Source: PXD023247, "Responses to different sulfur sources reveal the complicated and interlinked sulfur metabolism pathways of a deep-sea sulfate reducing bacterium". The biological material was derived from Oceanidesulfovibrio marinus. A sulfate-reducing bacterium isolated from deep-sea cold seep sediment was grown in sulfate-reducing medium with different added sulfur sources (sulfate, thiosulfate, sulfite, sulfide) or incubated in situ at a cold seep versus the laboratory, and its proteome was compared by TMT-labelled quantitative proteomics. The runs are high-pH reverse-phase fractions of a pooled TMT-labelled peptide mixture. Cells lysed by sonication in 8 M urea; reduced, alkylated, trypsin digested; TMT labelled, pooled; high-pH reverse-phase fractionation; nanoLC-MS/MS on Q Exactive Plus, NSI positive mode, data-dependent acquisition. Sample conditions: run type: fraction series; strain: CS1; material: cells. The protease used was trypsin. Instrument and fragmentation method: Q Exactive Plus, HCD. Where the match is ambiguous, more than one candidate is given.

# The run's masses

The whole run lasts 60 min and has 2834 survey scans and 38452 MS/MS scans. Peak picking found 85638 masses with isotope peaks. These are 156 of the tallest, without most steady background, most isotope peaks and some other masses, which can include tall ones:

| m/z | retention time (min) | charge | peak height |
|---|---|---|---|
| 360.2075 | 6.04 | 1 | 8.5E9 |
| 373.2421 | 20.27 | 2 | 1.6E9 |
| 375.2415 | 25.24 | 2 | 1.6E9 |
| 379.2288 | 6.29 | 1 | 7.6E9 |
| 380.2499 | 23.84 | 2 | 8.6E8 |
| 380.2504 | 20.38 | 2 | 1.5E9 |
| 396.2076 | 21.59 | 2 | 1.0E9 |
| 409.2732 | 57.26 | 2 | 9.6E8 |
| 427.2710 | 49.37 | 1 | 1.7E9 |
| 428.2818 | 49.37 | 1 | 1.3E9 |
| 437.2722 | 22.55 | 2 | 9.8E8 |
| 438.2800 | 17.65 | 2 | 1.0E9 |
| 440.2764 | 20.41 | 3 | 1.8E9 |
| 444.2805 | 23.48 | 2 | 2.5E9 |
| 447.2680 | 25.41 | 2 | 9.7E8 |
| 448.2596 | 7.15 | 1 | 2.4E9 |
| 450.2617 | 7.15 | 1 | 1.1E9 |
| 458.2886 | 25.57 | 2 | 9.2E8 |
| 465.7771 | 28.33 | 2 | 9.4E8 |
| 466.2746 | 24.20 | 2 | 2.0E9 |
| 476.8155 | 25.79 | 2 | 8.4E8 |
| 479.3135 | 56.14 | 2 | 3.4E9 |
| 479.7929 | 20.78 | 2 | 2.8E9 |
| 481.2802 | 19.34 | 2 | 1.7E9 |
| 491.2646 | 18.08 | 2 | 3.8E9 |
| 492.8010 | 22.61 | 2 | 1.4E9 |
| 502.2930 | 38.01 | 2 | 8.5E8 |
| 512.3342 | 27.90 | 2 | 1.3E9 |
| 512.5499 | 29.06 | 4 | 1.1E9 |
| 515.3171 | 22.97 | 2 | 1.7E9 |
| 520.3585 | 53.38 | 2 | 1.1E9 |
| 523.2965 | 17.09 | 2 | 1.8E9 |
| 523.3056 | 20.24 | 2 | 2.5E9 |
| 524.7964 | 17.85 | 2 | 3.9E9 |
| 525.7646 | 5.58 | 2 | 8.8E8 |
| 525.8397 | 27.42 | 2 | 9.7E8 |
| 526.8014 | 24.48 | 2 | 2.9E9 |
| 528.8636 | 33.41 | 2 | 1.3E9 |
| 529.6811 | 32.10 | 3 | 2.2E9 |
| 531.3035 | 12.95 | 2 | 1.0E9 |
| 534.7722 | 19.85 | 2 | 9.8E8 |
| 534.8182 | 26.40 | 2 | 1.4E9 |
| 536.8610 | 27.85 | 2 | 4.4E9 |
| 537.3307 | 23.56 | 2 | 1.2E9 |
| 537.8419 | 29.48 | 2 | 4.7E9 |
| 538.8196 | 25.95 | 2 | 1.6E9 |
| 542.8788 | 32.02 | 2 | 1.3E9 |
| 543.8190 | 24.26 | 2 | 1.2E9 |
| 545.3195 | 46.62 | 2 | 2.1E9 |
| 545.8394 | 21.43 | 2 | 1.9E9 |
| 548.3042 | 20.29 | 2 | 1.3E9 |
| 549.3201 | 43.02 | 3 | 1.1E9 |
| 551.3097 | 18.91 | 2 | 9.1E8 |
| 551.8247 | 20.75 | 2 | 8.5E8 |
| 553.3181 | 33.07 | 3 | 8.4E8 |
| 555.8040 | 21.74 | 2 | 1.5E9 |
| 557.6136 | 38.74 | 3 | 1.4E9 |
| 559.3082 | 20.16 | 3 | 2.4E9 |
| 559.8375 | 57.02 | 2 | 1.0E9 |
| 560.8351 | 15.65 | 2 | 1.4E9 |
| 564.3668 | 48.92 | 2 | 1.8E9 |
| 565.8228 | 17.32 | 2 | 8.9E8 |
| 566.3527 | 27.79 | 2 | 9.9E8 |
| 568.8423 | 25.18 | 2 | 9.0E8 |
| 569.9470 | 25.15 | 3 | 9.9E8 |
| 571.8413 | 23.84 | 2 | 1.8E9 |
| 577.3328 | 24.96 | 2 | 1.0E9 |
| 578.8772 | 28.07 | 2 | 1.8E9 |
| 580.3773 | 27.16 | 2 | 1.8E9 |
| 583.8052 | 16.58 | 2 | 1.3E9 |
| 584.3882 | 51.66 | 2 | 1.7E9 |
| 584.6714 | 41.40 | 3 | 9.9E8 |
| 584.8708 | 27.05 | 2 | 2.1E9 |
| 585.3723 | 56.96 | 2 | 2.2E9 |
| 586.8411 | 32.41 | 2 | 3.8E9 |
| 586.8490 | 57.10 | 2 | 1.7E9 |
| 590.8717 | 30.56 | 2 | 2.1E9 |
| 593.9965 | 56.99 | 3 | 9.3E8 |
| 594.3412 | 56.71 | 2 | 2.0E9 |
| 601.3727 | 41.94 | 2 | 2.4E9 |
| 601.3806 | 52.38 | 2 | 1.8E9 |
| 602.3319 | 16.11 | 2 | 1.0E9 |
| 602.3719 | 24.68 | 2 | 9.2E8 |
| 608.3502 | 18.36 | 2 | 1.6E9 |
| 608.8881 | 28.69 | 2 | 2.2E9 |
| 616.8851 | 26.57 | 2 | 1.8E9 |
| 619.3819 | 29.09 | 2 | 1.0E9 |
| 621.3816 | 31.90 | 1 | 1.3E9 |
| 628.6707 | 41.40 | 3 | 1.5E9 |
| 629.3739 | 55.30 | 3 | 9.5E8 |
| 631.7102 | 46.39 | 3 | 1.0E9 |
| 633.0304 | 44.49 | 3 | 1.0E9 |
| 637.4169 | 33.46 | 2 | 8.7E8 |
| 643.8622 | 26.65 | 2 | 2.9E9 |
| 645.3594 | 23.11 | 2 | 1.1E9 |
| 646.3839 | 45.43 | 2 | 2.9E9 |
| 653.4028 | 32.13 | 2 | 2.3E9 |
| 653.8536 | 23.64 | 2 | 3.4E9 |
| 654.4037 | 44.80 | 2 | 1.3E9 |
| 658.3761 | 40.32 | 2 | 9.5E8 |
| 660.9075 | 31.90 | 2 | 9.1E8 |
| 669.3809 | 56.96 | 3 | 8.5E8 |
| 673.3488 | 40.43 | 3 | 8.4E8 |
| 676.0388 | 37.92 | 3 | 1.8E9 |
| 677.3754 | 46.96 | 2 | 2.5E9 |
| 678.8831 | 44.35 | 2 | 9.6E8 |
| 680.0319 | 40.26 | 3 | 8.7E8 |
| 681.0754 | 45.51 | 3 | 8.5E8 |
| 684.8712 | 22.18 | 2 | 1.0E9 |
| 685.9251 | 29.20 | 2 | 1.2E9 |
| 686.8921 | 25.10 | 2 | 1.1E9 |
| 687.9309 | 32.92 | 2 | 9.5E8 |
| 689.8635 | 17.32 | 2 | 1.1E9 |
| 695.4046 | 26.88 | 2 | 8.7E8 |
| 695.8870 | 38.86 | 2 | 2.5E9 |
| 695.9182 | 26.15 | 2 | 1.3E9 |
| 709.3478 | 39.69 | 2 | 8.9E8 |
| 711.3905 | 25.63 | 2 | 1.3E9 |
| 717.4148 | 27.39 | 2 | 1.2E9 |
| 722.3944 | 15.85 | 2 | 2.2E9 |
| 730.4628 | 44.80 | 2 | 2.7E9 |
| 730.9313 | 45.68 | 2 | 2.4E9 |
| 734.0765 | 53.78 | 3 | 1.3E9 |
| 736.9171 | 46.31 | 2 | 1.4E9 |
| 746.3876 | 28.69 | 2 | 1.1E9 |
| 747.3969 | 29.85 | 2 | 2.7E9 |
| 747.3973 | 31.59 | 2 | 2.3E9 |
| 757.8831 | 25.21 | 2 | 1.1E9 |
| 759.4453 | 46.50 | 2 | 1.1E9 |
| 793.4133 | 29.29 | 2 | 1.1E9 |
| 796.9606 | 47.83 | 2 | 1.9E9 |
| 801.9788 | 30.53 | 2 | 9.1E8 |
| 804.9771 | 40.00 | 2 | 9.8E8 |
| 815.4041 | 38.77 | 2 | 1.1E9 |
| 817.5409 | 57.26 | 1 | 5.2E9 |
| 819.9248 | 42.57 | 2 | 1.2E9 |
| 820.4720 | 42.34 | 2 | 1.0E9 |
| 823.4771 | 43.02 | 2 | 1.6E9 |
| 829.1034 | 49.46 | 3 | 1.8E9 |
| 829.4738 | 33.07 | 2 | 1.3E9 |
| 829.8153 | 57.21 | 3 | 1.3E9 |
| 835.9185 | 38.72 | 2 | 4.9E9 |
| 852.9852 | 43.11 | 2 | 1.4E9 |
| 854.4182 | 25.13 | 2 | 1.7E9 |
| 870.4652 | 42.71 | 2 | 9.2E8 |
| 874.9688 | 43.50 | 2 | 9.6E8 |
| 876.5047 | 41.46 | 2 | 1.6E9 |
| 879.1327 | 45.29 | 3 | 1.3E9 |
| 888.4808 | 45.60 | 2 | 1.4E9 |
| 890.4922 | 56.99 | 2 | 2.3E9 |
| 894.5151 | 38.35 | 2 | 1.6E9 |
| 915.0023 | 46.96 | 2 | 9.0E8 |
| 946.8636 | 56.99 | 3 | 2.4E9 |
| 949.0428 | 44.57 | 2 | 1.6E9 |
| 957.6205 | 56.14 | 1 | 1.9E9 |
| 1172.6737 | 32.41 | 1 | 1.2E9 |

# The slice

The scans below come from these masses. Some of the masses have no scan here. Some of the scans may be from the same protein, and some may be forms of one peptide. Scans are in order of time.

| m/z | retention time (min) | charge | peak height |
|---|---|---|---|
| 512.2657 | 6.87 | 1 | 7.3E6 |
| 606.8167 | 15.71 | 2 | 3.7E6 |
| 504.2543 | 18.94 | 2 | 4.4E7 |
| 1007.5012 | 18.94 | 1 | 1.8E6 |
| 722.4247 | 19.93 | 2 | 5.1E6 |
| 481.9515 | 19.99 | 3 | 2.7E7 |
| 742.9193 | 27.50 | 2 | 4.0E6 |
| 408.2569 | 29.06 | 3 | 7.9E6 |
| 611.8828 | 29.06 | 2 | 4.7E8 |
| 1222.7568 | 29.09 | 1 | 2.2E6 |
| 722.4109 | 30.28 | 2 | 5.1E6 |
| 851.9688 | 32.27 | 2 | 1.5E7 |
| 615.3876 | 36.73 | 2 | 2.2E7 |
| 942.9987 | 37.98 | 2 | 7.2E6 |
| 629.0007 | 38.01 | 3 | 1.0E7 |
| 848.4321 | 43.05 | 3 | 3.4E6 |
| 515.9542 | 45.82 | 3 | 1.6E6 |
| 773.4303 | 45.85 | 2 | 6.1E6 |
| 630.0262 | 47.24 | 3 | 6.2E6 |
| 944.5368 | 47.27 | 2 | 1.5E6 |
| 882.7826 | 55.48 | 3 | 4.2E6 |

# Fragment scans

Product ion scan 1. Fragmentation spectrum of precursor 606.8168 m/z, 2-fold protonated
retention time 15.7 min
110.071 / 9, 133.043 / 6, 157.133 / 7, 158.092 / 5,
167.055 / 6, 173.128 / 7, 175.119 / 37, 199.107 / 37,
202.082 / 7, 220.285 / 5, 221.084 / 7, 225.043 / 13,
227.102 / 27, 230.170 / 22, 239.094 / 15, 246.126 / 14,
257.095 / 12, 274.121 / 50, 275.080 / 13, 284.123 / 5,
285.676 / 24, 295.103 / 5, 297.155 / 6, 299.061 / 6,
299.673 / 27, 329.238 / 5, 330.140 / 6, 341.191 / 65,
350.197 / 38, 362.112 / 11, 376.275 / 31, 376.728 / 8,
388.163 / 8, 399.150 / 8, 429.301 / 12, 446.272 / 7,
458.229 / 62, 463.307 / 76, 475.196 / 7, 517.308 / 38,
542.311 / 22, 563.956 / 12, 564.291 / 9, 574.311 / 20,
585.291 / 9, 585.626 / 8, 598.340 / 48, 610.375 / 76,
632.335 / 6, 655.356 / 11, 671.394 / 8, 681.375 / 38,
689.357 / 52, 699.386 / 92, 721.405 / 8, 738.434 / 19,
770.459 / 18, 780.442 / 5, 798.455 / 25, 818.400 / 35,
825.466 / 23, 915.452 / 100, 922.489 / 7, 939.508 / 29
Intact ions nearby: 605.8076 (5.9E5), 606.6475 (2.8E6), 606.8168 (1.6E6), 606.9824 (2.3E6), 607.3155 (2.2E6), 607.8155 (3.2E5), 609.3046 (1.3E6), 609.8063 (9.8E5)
Peak labels:
| m/z | ion |
|---|---|
| 376.275 | y1 |
| 463.307 | y2 |
| 610.375 | y3 |
| 738.434 | y4 |
| 825.466 | y5 |
| 939.508 | y6 |
| 274.121 | b2 |
| 388.163 | b3 |
| 475.196 | b4 |
| 721.405 | y4-NH3 |
| 922.489 | y6-NH3 |
| 246.126 | a2 |
| 330.140 | int. NSQ |
| 362.112 | int. C(+57.02)NS |
| 133.043 | immonium C(cam) |
| 230.170 | intact tag |
First choice: LC(+57.02)NSQFSK(+229.16)
Est. probability: 99%

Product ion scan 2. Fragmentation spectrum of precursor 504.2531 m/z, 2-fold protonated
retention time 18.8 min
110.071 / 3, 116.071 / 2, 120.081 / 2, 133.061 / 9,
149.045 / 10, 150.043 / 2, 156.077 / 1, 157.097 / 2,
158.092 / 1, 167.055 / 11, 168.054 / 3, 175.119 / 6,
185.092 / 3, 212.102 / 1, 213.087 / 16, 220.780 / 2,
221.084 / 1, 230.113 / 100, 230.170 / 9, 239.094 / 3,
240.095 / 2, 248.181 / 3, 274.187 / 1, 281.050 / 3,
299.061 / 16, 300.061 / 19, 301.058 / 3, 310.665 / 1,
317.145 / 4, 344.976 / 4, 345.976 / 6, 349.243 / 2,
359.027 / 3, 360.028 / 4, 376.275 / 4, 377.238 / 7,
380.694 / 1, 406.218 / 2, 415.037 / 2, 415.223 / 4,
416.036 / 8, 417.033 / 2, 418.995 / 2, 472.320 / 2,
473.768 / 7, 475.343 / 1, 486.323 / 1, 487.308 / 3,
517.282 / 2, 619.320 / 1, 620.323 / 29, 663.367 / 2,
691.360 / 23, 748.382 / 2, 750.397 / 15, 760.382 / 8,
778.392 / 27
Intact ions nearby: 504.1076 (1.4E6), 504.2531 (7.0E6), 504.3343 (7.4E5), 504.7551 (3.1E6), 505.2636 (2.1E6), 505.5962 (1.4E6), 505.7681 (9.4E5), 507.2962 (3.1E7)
Peak labels:
| m/z | ion |
|---|---|
| 133.061 | y1 |
| 230.113 | y2 |
| 317.145 | y3 |
| 377.238 | b1 |
| 620.323 | b3 |
| 691.360 | b4 |
| 778.392 | b5 |
| 212.102 | y2-H2O |
| 213.087 | y2-NH3 |
| 760.382 | b5-H2O |
| 349.243 | a1 |
| 663.367 | a4 |
| 750.397 | a5 |
| 157.097 | int. SP-CO |
| 185.092 | int. SP |
| 120.081 | immonium F |
| 230.170 | intact tag |
First choice: (+229.16)-FQDASPN
Est. probability: 98%

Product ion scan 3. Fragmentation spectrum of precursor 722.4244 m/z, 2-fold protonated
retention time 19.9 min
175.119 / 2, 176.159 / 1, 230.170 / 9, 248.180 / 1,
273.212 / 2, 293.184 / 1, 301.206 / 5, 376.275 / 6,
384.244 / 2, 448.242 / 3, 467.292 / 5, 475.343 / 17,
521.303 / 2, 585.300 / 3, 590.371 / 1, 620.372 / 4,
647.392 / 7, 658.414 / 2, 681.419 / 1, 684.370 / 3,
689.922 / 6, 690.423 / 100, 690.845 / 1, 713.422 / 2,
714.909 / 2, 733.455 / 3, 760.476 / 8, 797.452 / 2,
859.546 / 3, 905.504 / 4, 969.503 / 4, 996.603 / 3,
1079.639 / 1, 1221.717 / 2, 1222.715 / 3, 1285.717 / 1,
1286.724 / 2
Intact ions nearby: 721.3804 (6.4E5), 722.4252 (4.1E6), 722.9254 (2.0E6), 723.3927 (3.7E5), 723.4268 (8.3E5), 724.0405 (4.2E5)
Peak labels:
| m/z | ion |
|---|---|
| 376.275 | y1 |
| 475.343 | y2 |
| 590.371 | y3 |
| 647.392 | y4 |
| 760.476 | y5 |
| 859.546 | y6 |
| 996.603 | y7 |
| 301.206 | b1 |
| 448.242 | b2 |
| 585.300 | b3 |
| 684.370 | b4 |
| 797.452 | b5 |
| 969.503 | b7 |
| 1079.639 | y8-CH4SO |
| 384.244 | b2-CH4SO |
| 521.303 | b3-CH4SO |
| 620.372 | b4-CH4SO |
| 733.455 | b5-CH4SO |
| 905.504 | b7-CH4SO |
| 273.212 | a1 |
| 690.423 | precursor-CH4SO++ |
| 713.422 | precursor-H2O++ |
| 230.170 | intact tag |
First choice: (+229.16)-AM(+15.99)HVIGDVK(+229.16)
Est. probability: 99%

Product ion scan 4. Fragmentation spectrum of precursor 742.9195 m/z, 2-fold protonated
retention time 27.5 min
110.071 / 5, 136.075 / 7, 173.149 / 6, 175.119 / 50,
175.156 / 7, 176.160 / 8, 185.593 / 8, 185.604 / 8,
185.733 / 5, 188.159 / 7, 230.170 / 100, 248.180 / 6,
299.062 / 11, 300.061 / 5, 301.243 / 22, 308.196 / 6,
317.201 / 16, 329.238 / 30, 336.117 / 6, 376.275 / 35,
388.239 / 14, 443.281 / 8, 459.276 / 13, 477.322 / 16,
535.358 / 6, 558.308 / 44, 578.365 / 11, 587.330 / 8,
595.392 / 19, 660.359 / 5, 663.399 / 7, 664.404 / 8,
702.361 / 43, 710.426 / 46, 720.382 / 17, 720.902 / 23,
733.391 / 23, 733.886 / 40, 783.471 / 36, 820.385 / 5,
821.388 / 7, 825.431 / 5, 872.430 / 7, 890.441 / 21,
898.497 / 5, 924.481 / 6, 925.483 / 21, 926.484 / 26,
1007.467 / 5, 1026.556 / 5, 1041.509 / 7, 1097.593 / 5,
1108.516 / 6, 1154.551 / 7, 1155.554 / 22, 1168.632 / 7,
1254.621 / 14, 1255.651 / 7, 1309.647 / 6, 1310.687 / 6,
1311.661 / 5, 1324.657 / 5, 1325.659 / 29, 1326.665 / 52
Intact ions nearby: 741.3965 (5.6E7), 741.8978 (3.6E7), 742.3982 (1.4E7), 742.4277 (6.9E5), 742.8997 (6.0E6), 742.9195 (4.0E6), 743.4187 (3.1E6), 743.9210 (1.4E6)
Peak labels:
| m/z | ion |
|---|---|
| 175.119 | y1 |
| 595.392 | y5 |
| 783.471 | y7 |
| 898.497 | y8 |
| 1026.556 | y9 |
| 1097.593 | y10 |
| 1168.632 | y11 |
| 317.201 | b1 |
| 388.239 | b2 |
| 459.276 | b3 |
| 587.330 | b4 |
| 702.361 | b5 |
| 890.441 | b7 |
| 578.365 | y5-NH3 |
| 872.430 | b7-H2O |
| 308.196 | int. PPL |
| 230.170 | intact tag |
First choice: (+229.16)-SAAQDSTPPLLR
Est. probability: 99%

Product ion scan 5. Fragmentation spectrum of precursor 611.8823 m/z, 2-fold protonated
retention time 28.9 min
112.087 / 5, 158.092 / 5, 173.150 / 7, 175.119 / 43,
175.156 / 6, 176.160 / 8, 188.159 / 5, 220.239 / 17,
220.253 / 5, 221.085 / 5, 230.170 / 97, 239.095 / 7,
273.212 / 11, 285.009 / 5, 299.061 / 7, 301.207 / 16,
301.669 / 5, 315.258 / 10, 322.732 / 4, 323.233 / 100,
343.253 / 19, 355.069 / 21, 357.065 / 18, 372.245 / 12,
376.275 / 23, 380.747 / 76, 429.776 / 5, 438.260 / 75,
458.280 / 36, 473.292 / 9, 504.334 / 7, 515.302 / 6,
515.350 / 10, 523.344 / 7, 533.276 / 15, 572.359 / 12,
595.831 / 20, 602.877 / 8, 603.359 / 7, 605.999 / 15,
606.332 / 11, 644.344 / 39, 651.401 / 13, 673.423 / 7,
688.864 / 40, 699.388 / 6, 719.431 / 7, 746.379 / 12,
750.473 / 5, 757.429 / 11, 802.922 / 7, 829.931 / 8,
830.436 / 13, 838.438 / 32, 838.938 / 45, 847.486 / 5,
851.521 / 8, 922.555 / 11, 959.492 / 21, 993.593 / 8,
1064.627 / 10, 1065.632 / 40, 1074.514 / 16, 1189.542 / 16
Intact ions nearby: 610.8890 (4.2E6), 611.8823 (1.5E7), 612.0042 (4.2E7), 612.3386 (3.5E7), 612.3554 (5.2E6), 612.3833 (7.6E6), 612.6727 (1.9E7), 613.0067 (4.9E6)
Peak labels:
| m/z | ion |
|---|---|
| 376.275 | y1 |
| 504.334 | y2 |
| 651.401 | y3 |
| 750.473 | y4 |
| 851.521 | y5 |
| 922.555 | y6 |
| 301.207 | b1 |
| 372.245 | b2 |
| 473.292 | b3 |
| 572.359 | b4 |
| 719.431 | b5 |
| 847.486 | b6 |
| 273.212 | a1 |
| 602.877 | precursor-H2O++ |
| 230.170 | intact tag |
First choice: (+229.16)-AATVFQK(+229.16)
Est. probability: 90%

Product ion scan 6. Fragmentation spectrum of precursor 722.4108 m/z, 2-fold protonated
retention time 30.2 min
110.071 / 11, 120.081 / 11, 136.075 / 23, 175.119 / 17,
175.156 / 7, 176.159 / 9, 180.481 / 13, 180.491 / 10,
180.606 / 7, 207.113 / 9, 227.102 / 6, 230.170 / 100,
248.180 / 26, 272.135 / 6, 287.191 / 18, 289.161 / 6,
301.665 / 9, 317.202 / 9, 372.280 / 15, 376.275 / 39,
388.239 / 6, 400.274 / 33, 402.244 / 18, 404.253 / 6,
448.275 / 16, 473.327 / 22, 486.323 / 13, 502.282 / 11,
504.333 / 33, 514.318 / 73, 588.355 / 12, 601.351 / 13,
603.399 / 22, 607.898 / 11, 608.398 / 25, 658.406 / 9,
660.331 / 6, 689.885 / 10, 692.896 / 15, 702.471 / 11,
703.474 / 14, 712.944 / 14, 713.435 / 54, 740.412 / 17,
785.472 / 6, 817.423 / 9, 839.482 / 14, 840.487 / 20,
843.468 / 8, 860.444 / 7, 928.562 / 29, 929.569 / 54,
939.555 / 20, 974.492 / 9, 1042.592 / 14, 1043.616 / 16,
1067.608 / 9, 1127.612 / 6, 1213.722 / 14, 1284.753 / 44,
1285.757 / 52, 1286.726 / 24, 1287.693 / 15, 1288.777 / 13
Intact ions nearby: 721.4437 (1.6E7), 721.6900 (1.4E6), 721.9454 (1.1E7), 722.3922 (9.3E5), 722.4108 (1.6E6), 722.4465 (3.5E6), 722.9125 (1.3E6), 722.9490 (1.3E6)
Peak labels:
| m/z | ion |
|---|---|
| 175.119 | y1 |
| 289.161 | y3 |
| 402.244 | y4 |
| 843.468 | y8 |
| 1127.612 | y11 |
| 317.202 | b1 |
| 388.239 | b2 |
| 502.282 | b3 |
| 601.351 | b4 |
| 785.472 | b6 |
| 272.135 | y3-NH3 |
| 230.170 | intact tag |
First choice: (+229.16)-SANVIAQEIGGR
Est. probability: 90%

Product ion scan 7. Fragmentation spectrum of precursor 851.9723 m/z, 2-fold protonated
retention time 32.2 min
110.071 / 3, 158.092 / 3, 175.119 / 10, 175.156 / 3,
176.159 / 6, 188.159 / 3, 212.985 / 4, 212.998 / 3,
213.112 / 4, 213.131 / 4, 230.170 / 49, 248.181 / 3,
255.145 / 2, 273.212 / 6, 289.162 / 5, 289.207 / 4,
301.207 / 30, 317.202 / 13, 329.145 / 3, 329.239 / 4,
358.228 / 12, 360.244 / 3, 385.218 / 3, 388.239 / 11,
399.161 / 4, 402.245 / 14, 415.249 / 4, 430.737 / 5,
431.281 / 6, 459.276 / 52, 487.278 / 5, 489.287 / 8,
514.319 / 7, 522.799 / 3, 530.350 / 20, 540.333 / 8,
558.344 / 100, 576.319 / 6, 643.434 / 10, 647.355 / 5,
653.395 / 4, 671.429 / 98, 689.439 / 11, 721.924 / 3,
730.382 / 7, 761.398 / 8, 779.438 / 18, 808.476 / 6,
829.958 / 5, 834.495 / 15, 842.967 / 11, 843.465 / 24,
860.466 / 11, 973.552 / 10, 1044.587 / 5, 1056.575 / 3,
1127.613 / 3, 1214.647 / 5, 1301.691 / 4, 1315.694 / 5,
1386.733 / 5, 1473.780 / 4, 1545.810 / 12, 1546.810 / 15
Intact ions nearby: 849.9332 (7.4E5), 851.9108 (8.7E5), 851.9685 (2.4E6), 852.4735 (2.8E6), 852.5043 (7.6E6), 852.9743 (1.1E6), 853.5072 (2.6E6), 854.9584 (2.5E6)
Relative to scan 6, this peptide measures about 259.12 Da heavier. Recurring here: scan 6's b1, b2, y1, y3, y4, y8 and y11. Shifted by that mass: scan 6's b3 to 761.398 (b6 here), b4 to 860.466 (b7 here), b6 to 1044.587 (b9 here).
Peak labels:
| m/z | ion |
|---|---|
| 175.119 | y1 |
| 289.162 | y3 |
| 402.245 | y4 |
| 730.382 | y7 |
| 843.465 | y8 |
| 1056.575 | y10 |
| 1127.613 | y11 |
| 1214.647 | y12 |
| 1315.694 | y13 |
| 1386.733 | y14 |
| 317.202 | b1 |
| 388.239 | b2 |
| 489.287 | b3 |
| 576.319 | b4 |
| 647.355 | b5 |
| 761.398 | b6 |
| 860.466 | b7 |
| 973.552 | b8 |
| 1044.587 | b9 |
| 1301.691 | b11 |
| 158.092 | y1-NH3 |
| 385.218 | y4-NH3 |
| 289.207 | a1 |
| 360.244 | a2 |
| 842.967 | precursor-H2O++ |
| 329.145 | int. AQE |
| 230.170 | intact tag |
First choice: (+229.16)-SATSANVIAQEIGGR
Est. probability: 99%

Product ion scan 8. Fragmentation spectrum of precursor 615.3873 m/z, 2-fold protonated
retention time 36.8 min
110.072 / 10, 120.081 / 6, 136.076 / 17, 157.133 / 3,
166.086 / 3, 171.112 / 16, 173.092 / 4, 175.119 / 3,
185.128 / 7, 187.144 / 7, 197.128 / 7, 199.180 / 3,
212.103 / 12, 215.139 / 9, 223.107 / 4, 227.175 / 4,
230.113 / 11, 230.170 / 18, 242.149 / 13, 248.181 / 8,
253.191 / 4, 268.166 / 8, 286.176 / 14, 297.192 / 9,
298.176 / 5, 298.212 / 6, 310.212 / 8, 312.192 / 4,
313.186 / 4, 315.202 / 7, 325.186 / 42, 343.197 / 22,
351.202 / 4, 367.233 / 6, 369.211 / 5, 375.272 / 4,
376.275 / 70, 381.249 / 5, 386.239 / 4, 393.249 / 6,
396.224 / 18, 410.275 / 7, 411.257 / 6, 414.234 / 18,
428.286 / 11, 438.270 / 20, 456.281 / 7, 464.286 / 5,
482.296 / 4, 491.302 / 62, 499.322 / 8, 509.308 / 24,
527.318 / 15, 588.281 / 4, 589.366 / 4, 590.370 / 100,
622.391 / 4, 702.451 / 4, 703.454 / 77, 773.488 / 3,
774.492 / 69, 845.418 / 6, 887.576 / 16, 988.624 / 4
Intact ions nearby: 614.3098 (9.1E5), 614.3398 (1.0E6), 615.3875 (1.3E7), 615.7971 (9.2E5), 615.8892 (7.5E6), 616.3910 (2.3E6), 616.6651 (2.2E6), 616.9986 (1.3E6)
Peak labels:
| m/z | ion |
|---|---|
| 376.275 | y1 |
| 491.302 | y2 |
| 590.370 | y3 |
| 703.454 | y4 |
| 774.492 | y5 |
| 887.576 | y6 |
| 988.624 | y7 |
| 171.112 | b2 |
| 242.149 | b3 |
| 343.197 | b4 |
| 456.281 | b5 |
| 527.318 | b6 |
| 325.186 | b4-H2O |
| 438.270 | b5-H2O |
| 509.308 | b6-H2O |
| 622.391 | b7-H2O |
| 315.202 | a4 |
| 428.286 | a5 |
| 499.322 | a6 |
| 157.133 | int. LA-CO |
| 173.092 | int. AT |
| 185.128 | int. LA |
| 187.144 | int. TL-CO |
| 197.128 | int. TL-H2O |
| 212.103 | int. GAT-H2O |
| 215.139 | int. TL |
| 230.113 | int. GAT |
| 268.166 | int. ATL-H2O |
| 286.176 | int. ATL |
| 298.212 | int. LAI |
| 230.170 | intact tag |
First choice: LGATLAIVDK(+229.16)
Est. probability: 99%

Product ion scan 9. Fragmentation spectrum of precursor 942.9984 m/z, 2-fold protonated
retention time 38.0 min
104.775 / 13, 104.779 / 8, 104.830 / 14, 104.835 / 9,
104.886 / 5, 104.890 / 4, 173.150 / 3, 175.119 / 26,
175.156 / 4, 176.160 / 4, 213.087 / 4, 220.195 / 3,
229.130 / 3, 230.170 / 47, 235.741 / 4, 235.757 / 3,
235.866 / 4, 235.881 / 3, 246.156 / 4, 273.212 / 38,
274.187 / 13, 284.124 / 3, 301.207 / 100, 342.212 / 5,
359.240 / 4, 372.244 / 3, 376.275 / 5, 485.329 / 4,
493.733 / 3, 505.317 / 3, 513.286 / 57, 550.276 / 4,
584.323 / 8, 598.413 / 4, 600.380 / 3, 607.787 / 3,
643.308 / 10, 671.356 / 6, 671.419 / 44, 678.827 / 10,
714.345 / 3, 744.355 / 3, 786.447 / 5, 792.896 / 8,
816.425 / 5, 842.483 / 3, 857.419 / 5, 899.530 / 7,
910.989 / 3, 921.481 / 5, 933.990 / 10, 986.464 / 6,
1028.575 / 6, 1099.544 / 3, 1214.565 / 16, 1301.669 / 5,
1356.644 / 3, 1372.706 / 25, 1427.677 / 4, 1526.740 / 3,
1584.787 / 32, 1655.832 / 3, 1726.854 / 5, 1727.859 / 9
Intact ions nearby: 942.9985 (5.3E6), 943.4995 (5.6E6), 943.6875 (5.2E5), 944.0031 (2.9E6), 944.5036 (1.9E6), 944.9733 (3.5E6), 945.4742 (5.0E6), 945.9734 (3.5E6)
Peak labels:
| m/z | ion |
|---|---|
| 175.119 | y1 |
| 246.156 | y2 |
| 359.240 | y3 |
| 600.380 | y6 |
| 671.419 | y7 |
| 786.447 | y8 |
| 899.530 | y9 |
| 1028.575 | y10 |
| 1301.669 | y13 |
| 1372.706 | y14 |
| 1584.787 | y16 |
| 792.896 | y16++ |
| 301.207 | b1 |
| 513.286 | b3 |
| 584.323 | b4 |
| 671.356 | b5 |
| 857.419 | b7 |
| 986.464 | b8 |
| 1099.544 | b9 |
| 1214.565 | b10 |
| 1356.644 | b12 |
| 1427.677 | b13 |
| 1526.740 | b14 |
| 229.130 | y2-NH3 |
| 342.212 | y3-NH3 |
| 273.212 | a1 |
| 933.990 | precursor-H2O++ |
| 213.087 | int. PD |
| 284.124 | int. PDA |
| 230.170 | intact tag |
First choice: (+229.16)-APDASGEEIDAAAVLAR
Est. probability: 99%

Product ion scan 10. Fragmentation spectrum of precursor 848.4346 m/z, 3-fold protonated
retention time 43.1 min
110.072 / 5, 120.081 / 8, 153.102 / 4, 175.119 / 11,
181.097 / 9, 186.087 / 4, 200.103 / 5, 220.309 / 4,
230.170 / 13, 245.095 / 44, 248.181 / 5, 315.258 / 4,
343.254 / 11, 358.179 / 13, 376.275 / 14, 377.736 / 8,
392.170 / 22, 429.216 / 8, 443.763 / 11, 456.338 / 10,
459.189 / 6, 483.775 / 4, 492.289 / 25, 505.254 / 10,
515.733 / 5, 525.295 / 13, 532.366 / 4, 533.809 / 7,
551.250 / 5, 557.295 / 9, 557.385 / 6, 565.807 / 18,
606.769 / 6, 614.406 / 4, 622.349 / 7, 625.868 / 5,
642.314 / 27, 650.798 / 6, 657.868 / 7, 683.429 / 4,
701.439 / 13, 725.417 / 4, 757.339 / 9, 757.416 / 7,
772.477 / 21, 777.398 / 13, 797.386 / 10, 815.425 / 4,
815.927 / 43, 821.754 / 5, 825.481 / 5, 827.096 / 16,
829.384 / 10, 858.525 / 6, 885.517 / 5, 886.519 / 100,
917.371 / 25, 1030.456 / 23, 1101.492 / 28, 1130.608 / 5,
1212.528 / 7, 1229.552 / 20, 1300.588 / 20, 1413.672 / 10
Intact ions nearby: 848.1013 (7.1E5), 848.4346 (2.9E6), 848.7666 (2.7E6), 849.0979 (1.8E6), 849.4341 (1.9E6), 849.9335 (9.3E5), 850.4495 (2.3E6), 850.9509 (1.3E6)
Peak labels:
| m/z | ion |
|---|---|
| 175.119 | y1 |
| 392.170 | y3 |
| 505.254 | y4 |
| 642.314 | y5 |
| 757.339 | y6 |
| 917.371 | y7 |
| 459.189 | y7++ |
| 1030.456 | y8 |
| 515.733 | y8++ |
| 1101.492 | y9 |
| 551.250 | y9++ |
| 1229.552 | y10 |
| 1300.588 | y11 |
| 650.798 | y11++ |
| 1413.672 | y12 |
| 829.384 | y14++ |
| 343.254 | b1 |
| 456.338 | b2 |
| 557.385 | b3 |
| 614.406 | b4 |
| 701.439 | b5 |
| 772.477 | b6 |
| 886.519 | b7 |
| 1130.608 | b9 |
| 1212.528 | y10-NH3 |
| 606.769 | y10-NH3++ |
| 797.386 | y14-CH4SO++ |
| 683.429 | b5-H2O |
| 315.258 | a1 |
| 858.525 | a7 |
| 827.096 | precursor-CH4SO+++ |
| 186.087 | int. AN |
| 200.103 | int. AQ |
| 245.095 | int. PM(+15.99) |
| 358.179 | int. PM(+15.99)L |
| 429.216 | int. PM(+15.99)LA |
| 110.072 | immonium H |
| 230.170 | intact tag |
First choice: (+229.16)-IITGSANPM(+15.99)LAQAIC(+57.02)DHLGC(+57.02)R
Est. probability: 99%

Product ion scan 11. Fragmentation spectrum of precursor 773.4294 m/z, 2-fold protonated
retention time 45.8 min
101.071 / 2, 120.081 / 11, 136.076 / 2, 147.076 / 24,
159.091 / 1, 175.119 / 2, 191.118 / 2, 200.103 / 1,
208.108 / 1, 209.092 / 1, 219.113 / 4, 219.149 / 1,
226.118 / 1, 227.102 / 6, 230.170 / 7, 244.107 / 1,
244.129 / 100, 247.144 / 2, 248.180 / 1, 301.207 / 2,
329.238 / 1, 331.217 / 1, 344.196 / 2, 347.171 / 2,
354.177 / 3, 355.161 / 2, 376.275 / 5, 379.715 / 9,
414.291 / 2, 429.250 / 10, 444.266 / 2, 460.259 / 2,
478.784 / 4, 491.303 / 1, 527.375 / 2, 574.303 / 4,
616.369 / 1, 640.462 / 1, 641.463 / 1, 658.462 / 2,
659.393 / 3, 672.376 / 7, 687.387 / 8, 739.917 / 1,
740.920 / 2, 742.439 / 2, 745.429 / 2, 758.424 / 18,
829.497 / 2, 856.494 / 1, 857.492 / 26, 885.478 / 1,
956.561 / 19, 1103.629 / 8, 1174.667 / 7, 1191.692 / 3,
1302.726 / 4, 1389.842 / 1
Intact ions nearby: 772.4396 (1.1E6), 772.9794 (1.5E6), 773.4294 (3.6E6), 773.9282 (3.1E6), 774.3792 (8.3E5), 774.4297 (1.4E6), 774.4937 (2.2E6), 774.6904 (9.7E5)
Peak labels:
| m/z | ion |
|---|---|
| 147.076 | y1 |
| 244.129 | y2 |
| 331.217 | b1 |
| 460.259 | b2 |
| 574.303 | b3 |
| 687.387 | b4 |
| 758.424 | b5 |
| 857.492 | b6 |
| 956.561 | b7 |
| 1103.629 | b8 |
| 1174.667 | b9 |
| 1302.726 | b10 |
| 226.118 | y2-H2O |
| 227.102 | y2-NH3 |
| 354.177 | y3-H2O |
| 355.161 | y3-NH3 |
| 659.393 | a4 |
| 829.497 | a6 |
| 191.118 | int. FA-CO |
| 200.103 | int. AQ |
| 219.113 | int. FA |
| 219.149 | int. VF-CO |
| 247.144 | int. VF |
| 347.171 | int. FAQ |
| 101.071 | immonium Q |
| 120.081 | immonium F |
| 230.170 | intact tag |
First choice: (+229.16)-TENIAVVFAQPQ
Est. probability: 99%

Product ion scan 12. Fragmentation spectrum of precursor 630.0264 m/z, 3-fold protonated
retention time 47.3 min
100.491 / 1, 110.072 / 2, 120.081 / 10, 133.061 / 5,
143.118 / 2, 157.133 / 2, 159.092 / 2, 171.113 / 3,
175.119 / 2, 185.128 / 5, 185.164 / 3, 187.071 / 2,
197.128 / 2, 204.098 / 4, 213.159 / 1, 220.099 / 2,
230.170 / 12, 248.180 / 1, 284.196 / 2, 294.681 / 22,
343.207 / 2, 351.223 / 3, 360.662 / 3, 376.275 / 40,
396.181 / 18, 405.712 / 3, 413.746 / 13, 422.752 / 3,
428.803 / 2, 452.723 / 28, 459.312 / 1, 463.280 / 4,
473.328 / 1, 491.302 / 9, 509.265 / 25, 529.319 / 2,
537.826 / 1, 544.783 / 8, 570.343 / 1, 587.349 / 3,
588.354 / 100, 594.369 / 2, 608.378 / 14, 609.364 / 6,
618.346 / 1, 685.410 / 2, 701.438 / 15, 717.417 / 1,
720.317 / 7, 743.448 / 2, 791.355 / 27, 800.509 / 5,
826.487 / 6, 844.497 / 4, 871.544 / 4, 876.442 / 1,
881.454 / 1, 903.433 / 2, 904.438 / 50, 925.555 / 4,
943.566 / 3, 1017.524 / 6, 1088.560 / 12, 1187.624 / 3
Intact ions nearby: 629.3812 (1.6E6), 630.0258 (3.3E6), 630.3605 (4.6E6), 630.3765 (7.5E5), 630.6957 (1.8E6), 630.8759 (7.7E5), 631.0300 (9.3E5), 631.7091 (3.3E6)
Peak labels:
| m/z | ion |
|---|---|
| 376.275 | y1 |
| 491.302 | y2 |
| 588.354 | y3 |
| 294.681 | y3++ |
| 701.438 | y4 |
| 351.223 | y4++ |
| 800.509 | y5 |
| 871.544 | y6 |
| 720.317 | b4 |
| 791.355 | b5 |
| 904.438 | b6 |
| 1017.524 | b7 |
| 1088.560 | b8 |
| 1187.624 | b9 |
| 570.343 | y3-H2O |
| 876.442 | a6 |
| 143.118 | int. AV-CO |
| 157.133 | int. AL-CO |
| 171.113 | int. AV |
| 185.128 | int. AL |
| 185.164 | int. VL-CO |
| 187.071 | int. DA |
| 213.159 | int. VL |
| 284.196 | int. IAV |
| 230.170 | intact tag |
First choice: (+229.16)-NTC(+57.02)DALIAVLPDK(+229.16)
Est. probability: 99%

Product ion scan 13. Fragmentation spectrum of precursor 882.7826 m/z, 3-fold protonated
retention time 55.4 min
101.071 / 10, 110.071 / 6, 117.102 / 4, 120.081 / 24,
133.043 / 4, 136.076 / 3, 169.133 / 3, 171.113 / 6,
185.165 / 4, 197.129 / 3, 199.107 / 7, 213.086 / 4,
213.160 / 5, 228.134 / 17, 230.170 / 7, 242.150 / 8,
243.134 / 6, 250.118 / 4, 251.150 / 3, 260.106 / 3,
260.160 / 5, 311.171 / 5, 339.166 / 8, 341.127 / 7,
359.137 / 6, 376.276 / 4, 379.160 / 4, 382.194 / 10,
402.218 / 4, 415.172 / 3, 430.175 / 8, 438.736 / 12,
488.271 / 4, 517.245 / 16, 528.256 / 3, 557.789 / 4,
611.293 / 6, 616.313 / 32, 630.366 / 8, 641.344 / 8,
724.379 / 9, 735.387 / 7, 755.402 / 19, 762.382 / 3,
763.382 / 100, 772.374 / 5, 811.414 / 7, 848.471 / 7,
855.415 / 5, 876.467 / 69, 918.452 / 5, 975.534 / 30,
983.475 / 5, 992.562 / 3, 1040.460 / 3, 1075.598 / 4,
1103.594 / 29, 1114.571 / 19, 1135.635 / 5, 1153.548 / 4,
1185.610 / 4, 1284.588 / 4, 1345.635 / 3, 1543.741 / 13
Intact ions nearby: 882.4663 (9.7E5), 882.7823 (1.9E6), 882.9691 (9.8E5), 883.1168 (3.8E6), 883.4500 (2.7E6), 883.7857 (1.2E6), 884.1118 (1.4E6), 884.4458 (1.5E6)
Peak labels:
| m/z | ion |
|---|---|
| 260.160 | y2 |
| 641.344 | y5 |
| 918.452 | y7 |
| 1114.571 | y9 |
| 557.789 | y9++ |
| 1185.610 | y10 |
| 1345.635 | y11 |
| 1543.741 | y13 |
| 772.374 | y13++ |
| 402.218 | b2 |
| 517.245 | b3 |
| 616.313 | b4 |
| 763.382 | b5 |
| 876.467 | b6 |
| 975.534 | b7 |
| 1103.594 | b8 |
| 242.150 | y2-H2O |
| 243.134 | y2-NH3 |
| 735.387 | a5 |
| 848.471 | a6 |
| 1075.598 | a8 |
| 169.133 | int. PV-CO |
| 171.113 | int. PT-CO |
| 185.165 | int. IV-CO |
| 197.129 | int. PV |
| 199.107 | int. PT |
| 213.160 | int. IV |
| 228.134 | int. VQ |
| 251.150 | int. HL |
| 260.106 | int. MQ |
| 311.171 | int. PVN |
| 341.127 | int. PTC(+57.02)-H2O |
| 359.137 | int. PTC(+57.02) |
| 382.194 | int. HLM |
| 415.172 | int. NYH |
| 430.175 | int. PTC(+57.02)A |
| 528.256 | int. NYHL |
| 611.293 | int. PVNYH |
| 724.379 | int. PVNYHL |
| 101.071 | immonium Q |
| 110.071 | immonium H |
| 120.081 | immonium F |
| 133.043 | immonium C(cam) |
| 136.076 | immonium Y |
| 230.170 | intact tag |
First choice: (+229.16)-GDDVFIVQPTC(+57.02)APVNYHLMQL
Est. probability: 99%

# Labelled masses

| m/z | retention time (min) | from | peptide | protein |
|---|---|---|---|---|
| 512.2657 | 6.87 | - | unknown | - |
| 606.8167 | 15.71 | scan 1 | LC(+57.02)NSQFSK(+229.16) | prs |
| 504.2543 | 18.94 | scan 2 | (+229.16)-FQDASPN | ABC transporter substrate-binding protein (A0ABX6NM38) |
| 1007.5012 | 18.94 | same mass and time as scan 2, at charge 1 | (+229.16)-FQDASPN | ABC transporter substrate-binding protein (A0ABX6NM38) |
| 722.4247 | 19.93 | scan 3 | (+229.16)-AM(+15.99)HVIGDVK(+229.16) | prs |
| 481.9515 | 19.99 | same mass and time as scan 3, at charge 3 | (+229.16)-AM(+15.99)HVIGDVK(+229.16) | prs |
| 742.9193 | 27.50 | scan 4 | (+229.16)-SAAQDSTPPLLR | Bacteriophage CI repressor (A0ABX6NJC8) |
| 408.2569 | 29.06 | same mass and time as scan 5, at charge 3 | (+229.16)-AATVFQK(+229.16) | ABC transporter substrate-binding protein (A0ABX6NM38) |
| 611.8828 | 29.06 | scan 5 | (+229.16)-AATVFQK(+229.16) | ABC transporter substrate-binding protein (A0ABX6NM38) |
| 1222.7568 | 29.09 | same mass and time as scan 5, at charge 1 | (+229.16)-AATVFQK(+229.16) | ABC transporter substrate-binding protein (A0ABX6NM38) |
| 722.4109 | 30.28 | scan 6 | (+229.16)-SANVIAQEIGGR | ABC transporter substrate-binding protein (A0ABX6NM38) |
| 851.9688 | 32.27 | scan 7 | (+229.16)-SATSANVIAQEIGGR | ABC transporter substrate-binding protein (A0ABX6NM38) |
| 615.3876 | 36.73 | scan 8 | LGATLAIVDK(+229.16) | prs |
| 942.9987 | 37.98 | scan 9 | (+229.16)-APDASGEEIDAAAVLAR | Bacteriophage CI repressor (A0ABX6NJC8) |
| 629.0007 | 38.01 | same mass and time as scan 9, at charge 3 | (+229.16)-APDASGEEIDAAAVLAR | Bacteriophage CI repressor (A0ABX6NJC8) |
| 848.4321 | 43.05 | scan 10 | (+229.16)-IITGSANPM(+15.99)LAQAIC(+57.02)DHLGC(+57.02)R | prs |
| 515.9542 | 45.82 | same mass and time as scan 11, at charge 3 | (+229.16)-TENIAVVFAQPQ | ABC transporter substrate-binding protein (A0ABX6NM38) |
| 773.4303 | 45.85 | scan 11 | (+229.16)-TENIAVVFAQPQ | ABC transporter substrate-binding protein (A0ABX6NM38) |
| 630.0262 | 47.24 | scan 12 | (+229.16)-NTC(+57.02)DALIAVLPDK(+229.16) | ABC transporter substrate-binding protein (A0ABX6NM38) |
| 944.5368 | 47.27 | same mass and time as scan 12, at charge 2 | (+229.16)-NTC(+57.02)DALIAVLPDK(+229.16) | ABC transporter substrate-binding protein (A0ABX6NM38) |
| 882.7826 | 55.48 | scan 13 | (+229.16)-GDDVFIVQPTC(+57.02)APVNYHLMQL | prs |

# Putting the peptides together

- Scans 1, 3, 8, 10 and 13: 5 peptides of Ribose-phosphate pyrophosphokinase (prs, A0A6P1ZM53). These scans cover residues 7-27, 51-71, 183-192, 202-210 and 259-266 of its 312 residues.
- Scans 2, 5, 6, 7, 11 and 12: 6 peptides of ABC transporter substrate-binding protein (E8L03_20295, A0ABX6NM38). These scans cover residues 92-98, 180-192, 270-281, 283-297 and 315-321 of its 325 residues.
- Scans 4 and 9: 2 peptides of Bacteriophage CI repressor (E8L03_17960, A0ABX6NJC8). These scans cover residues 7-23 and 89-100 of its 259 residues.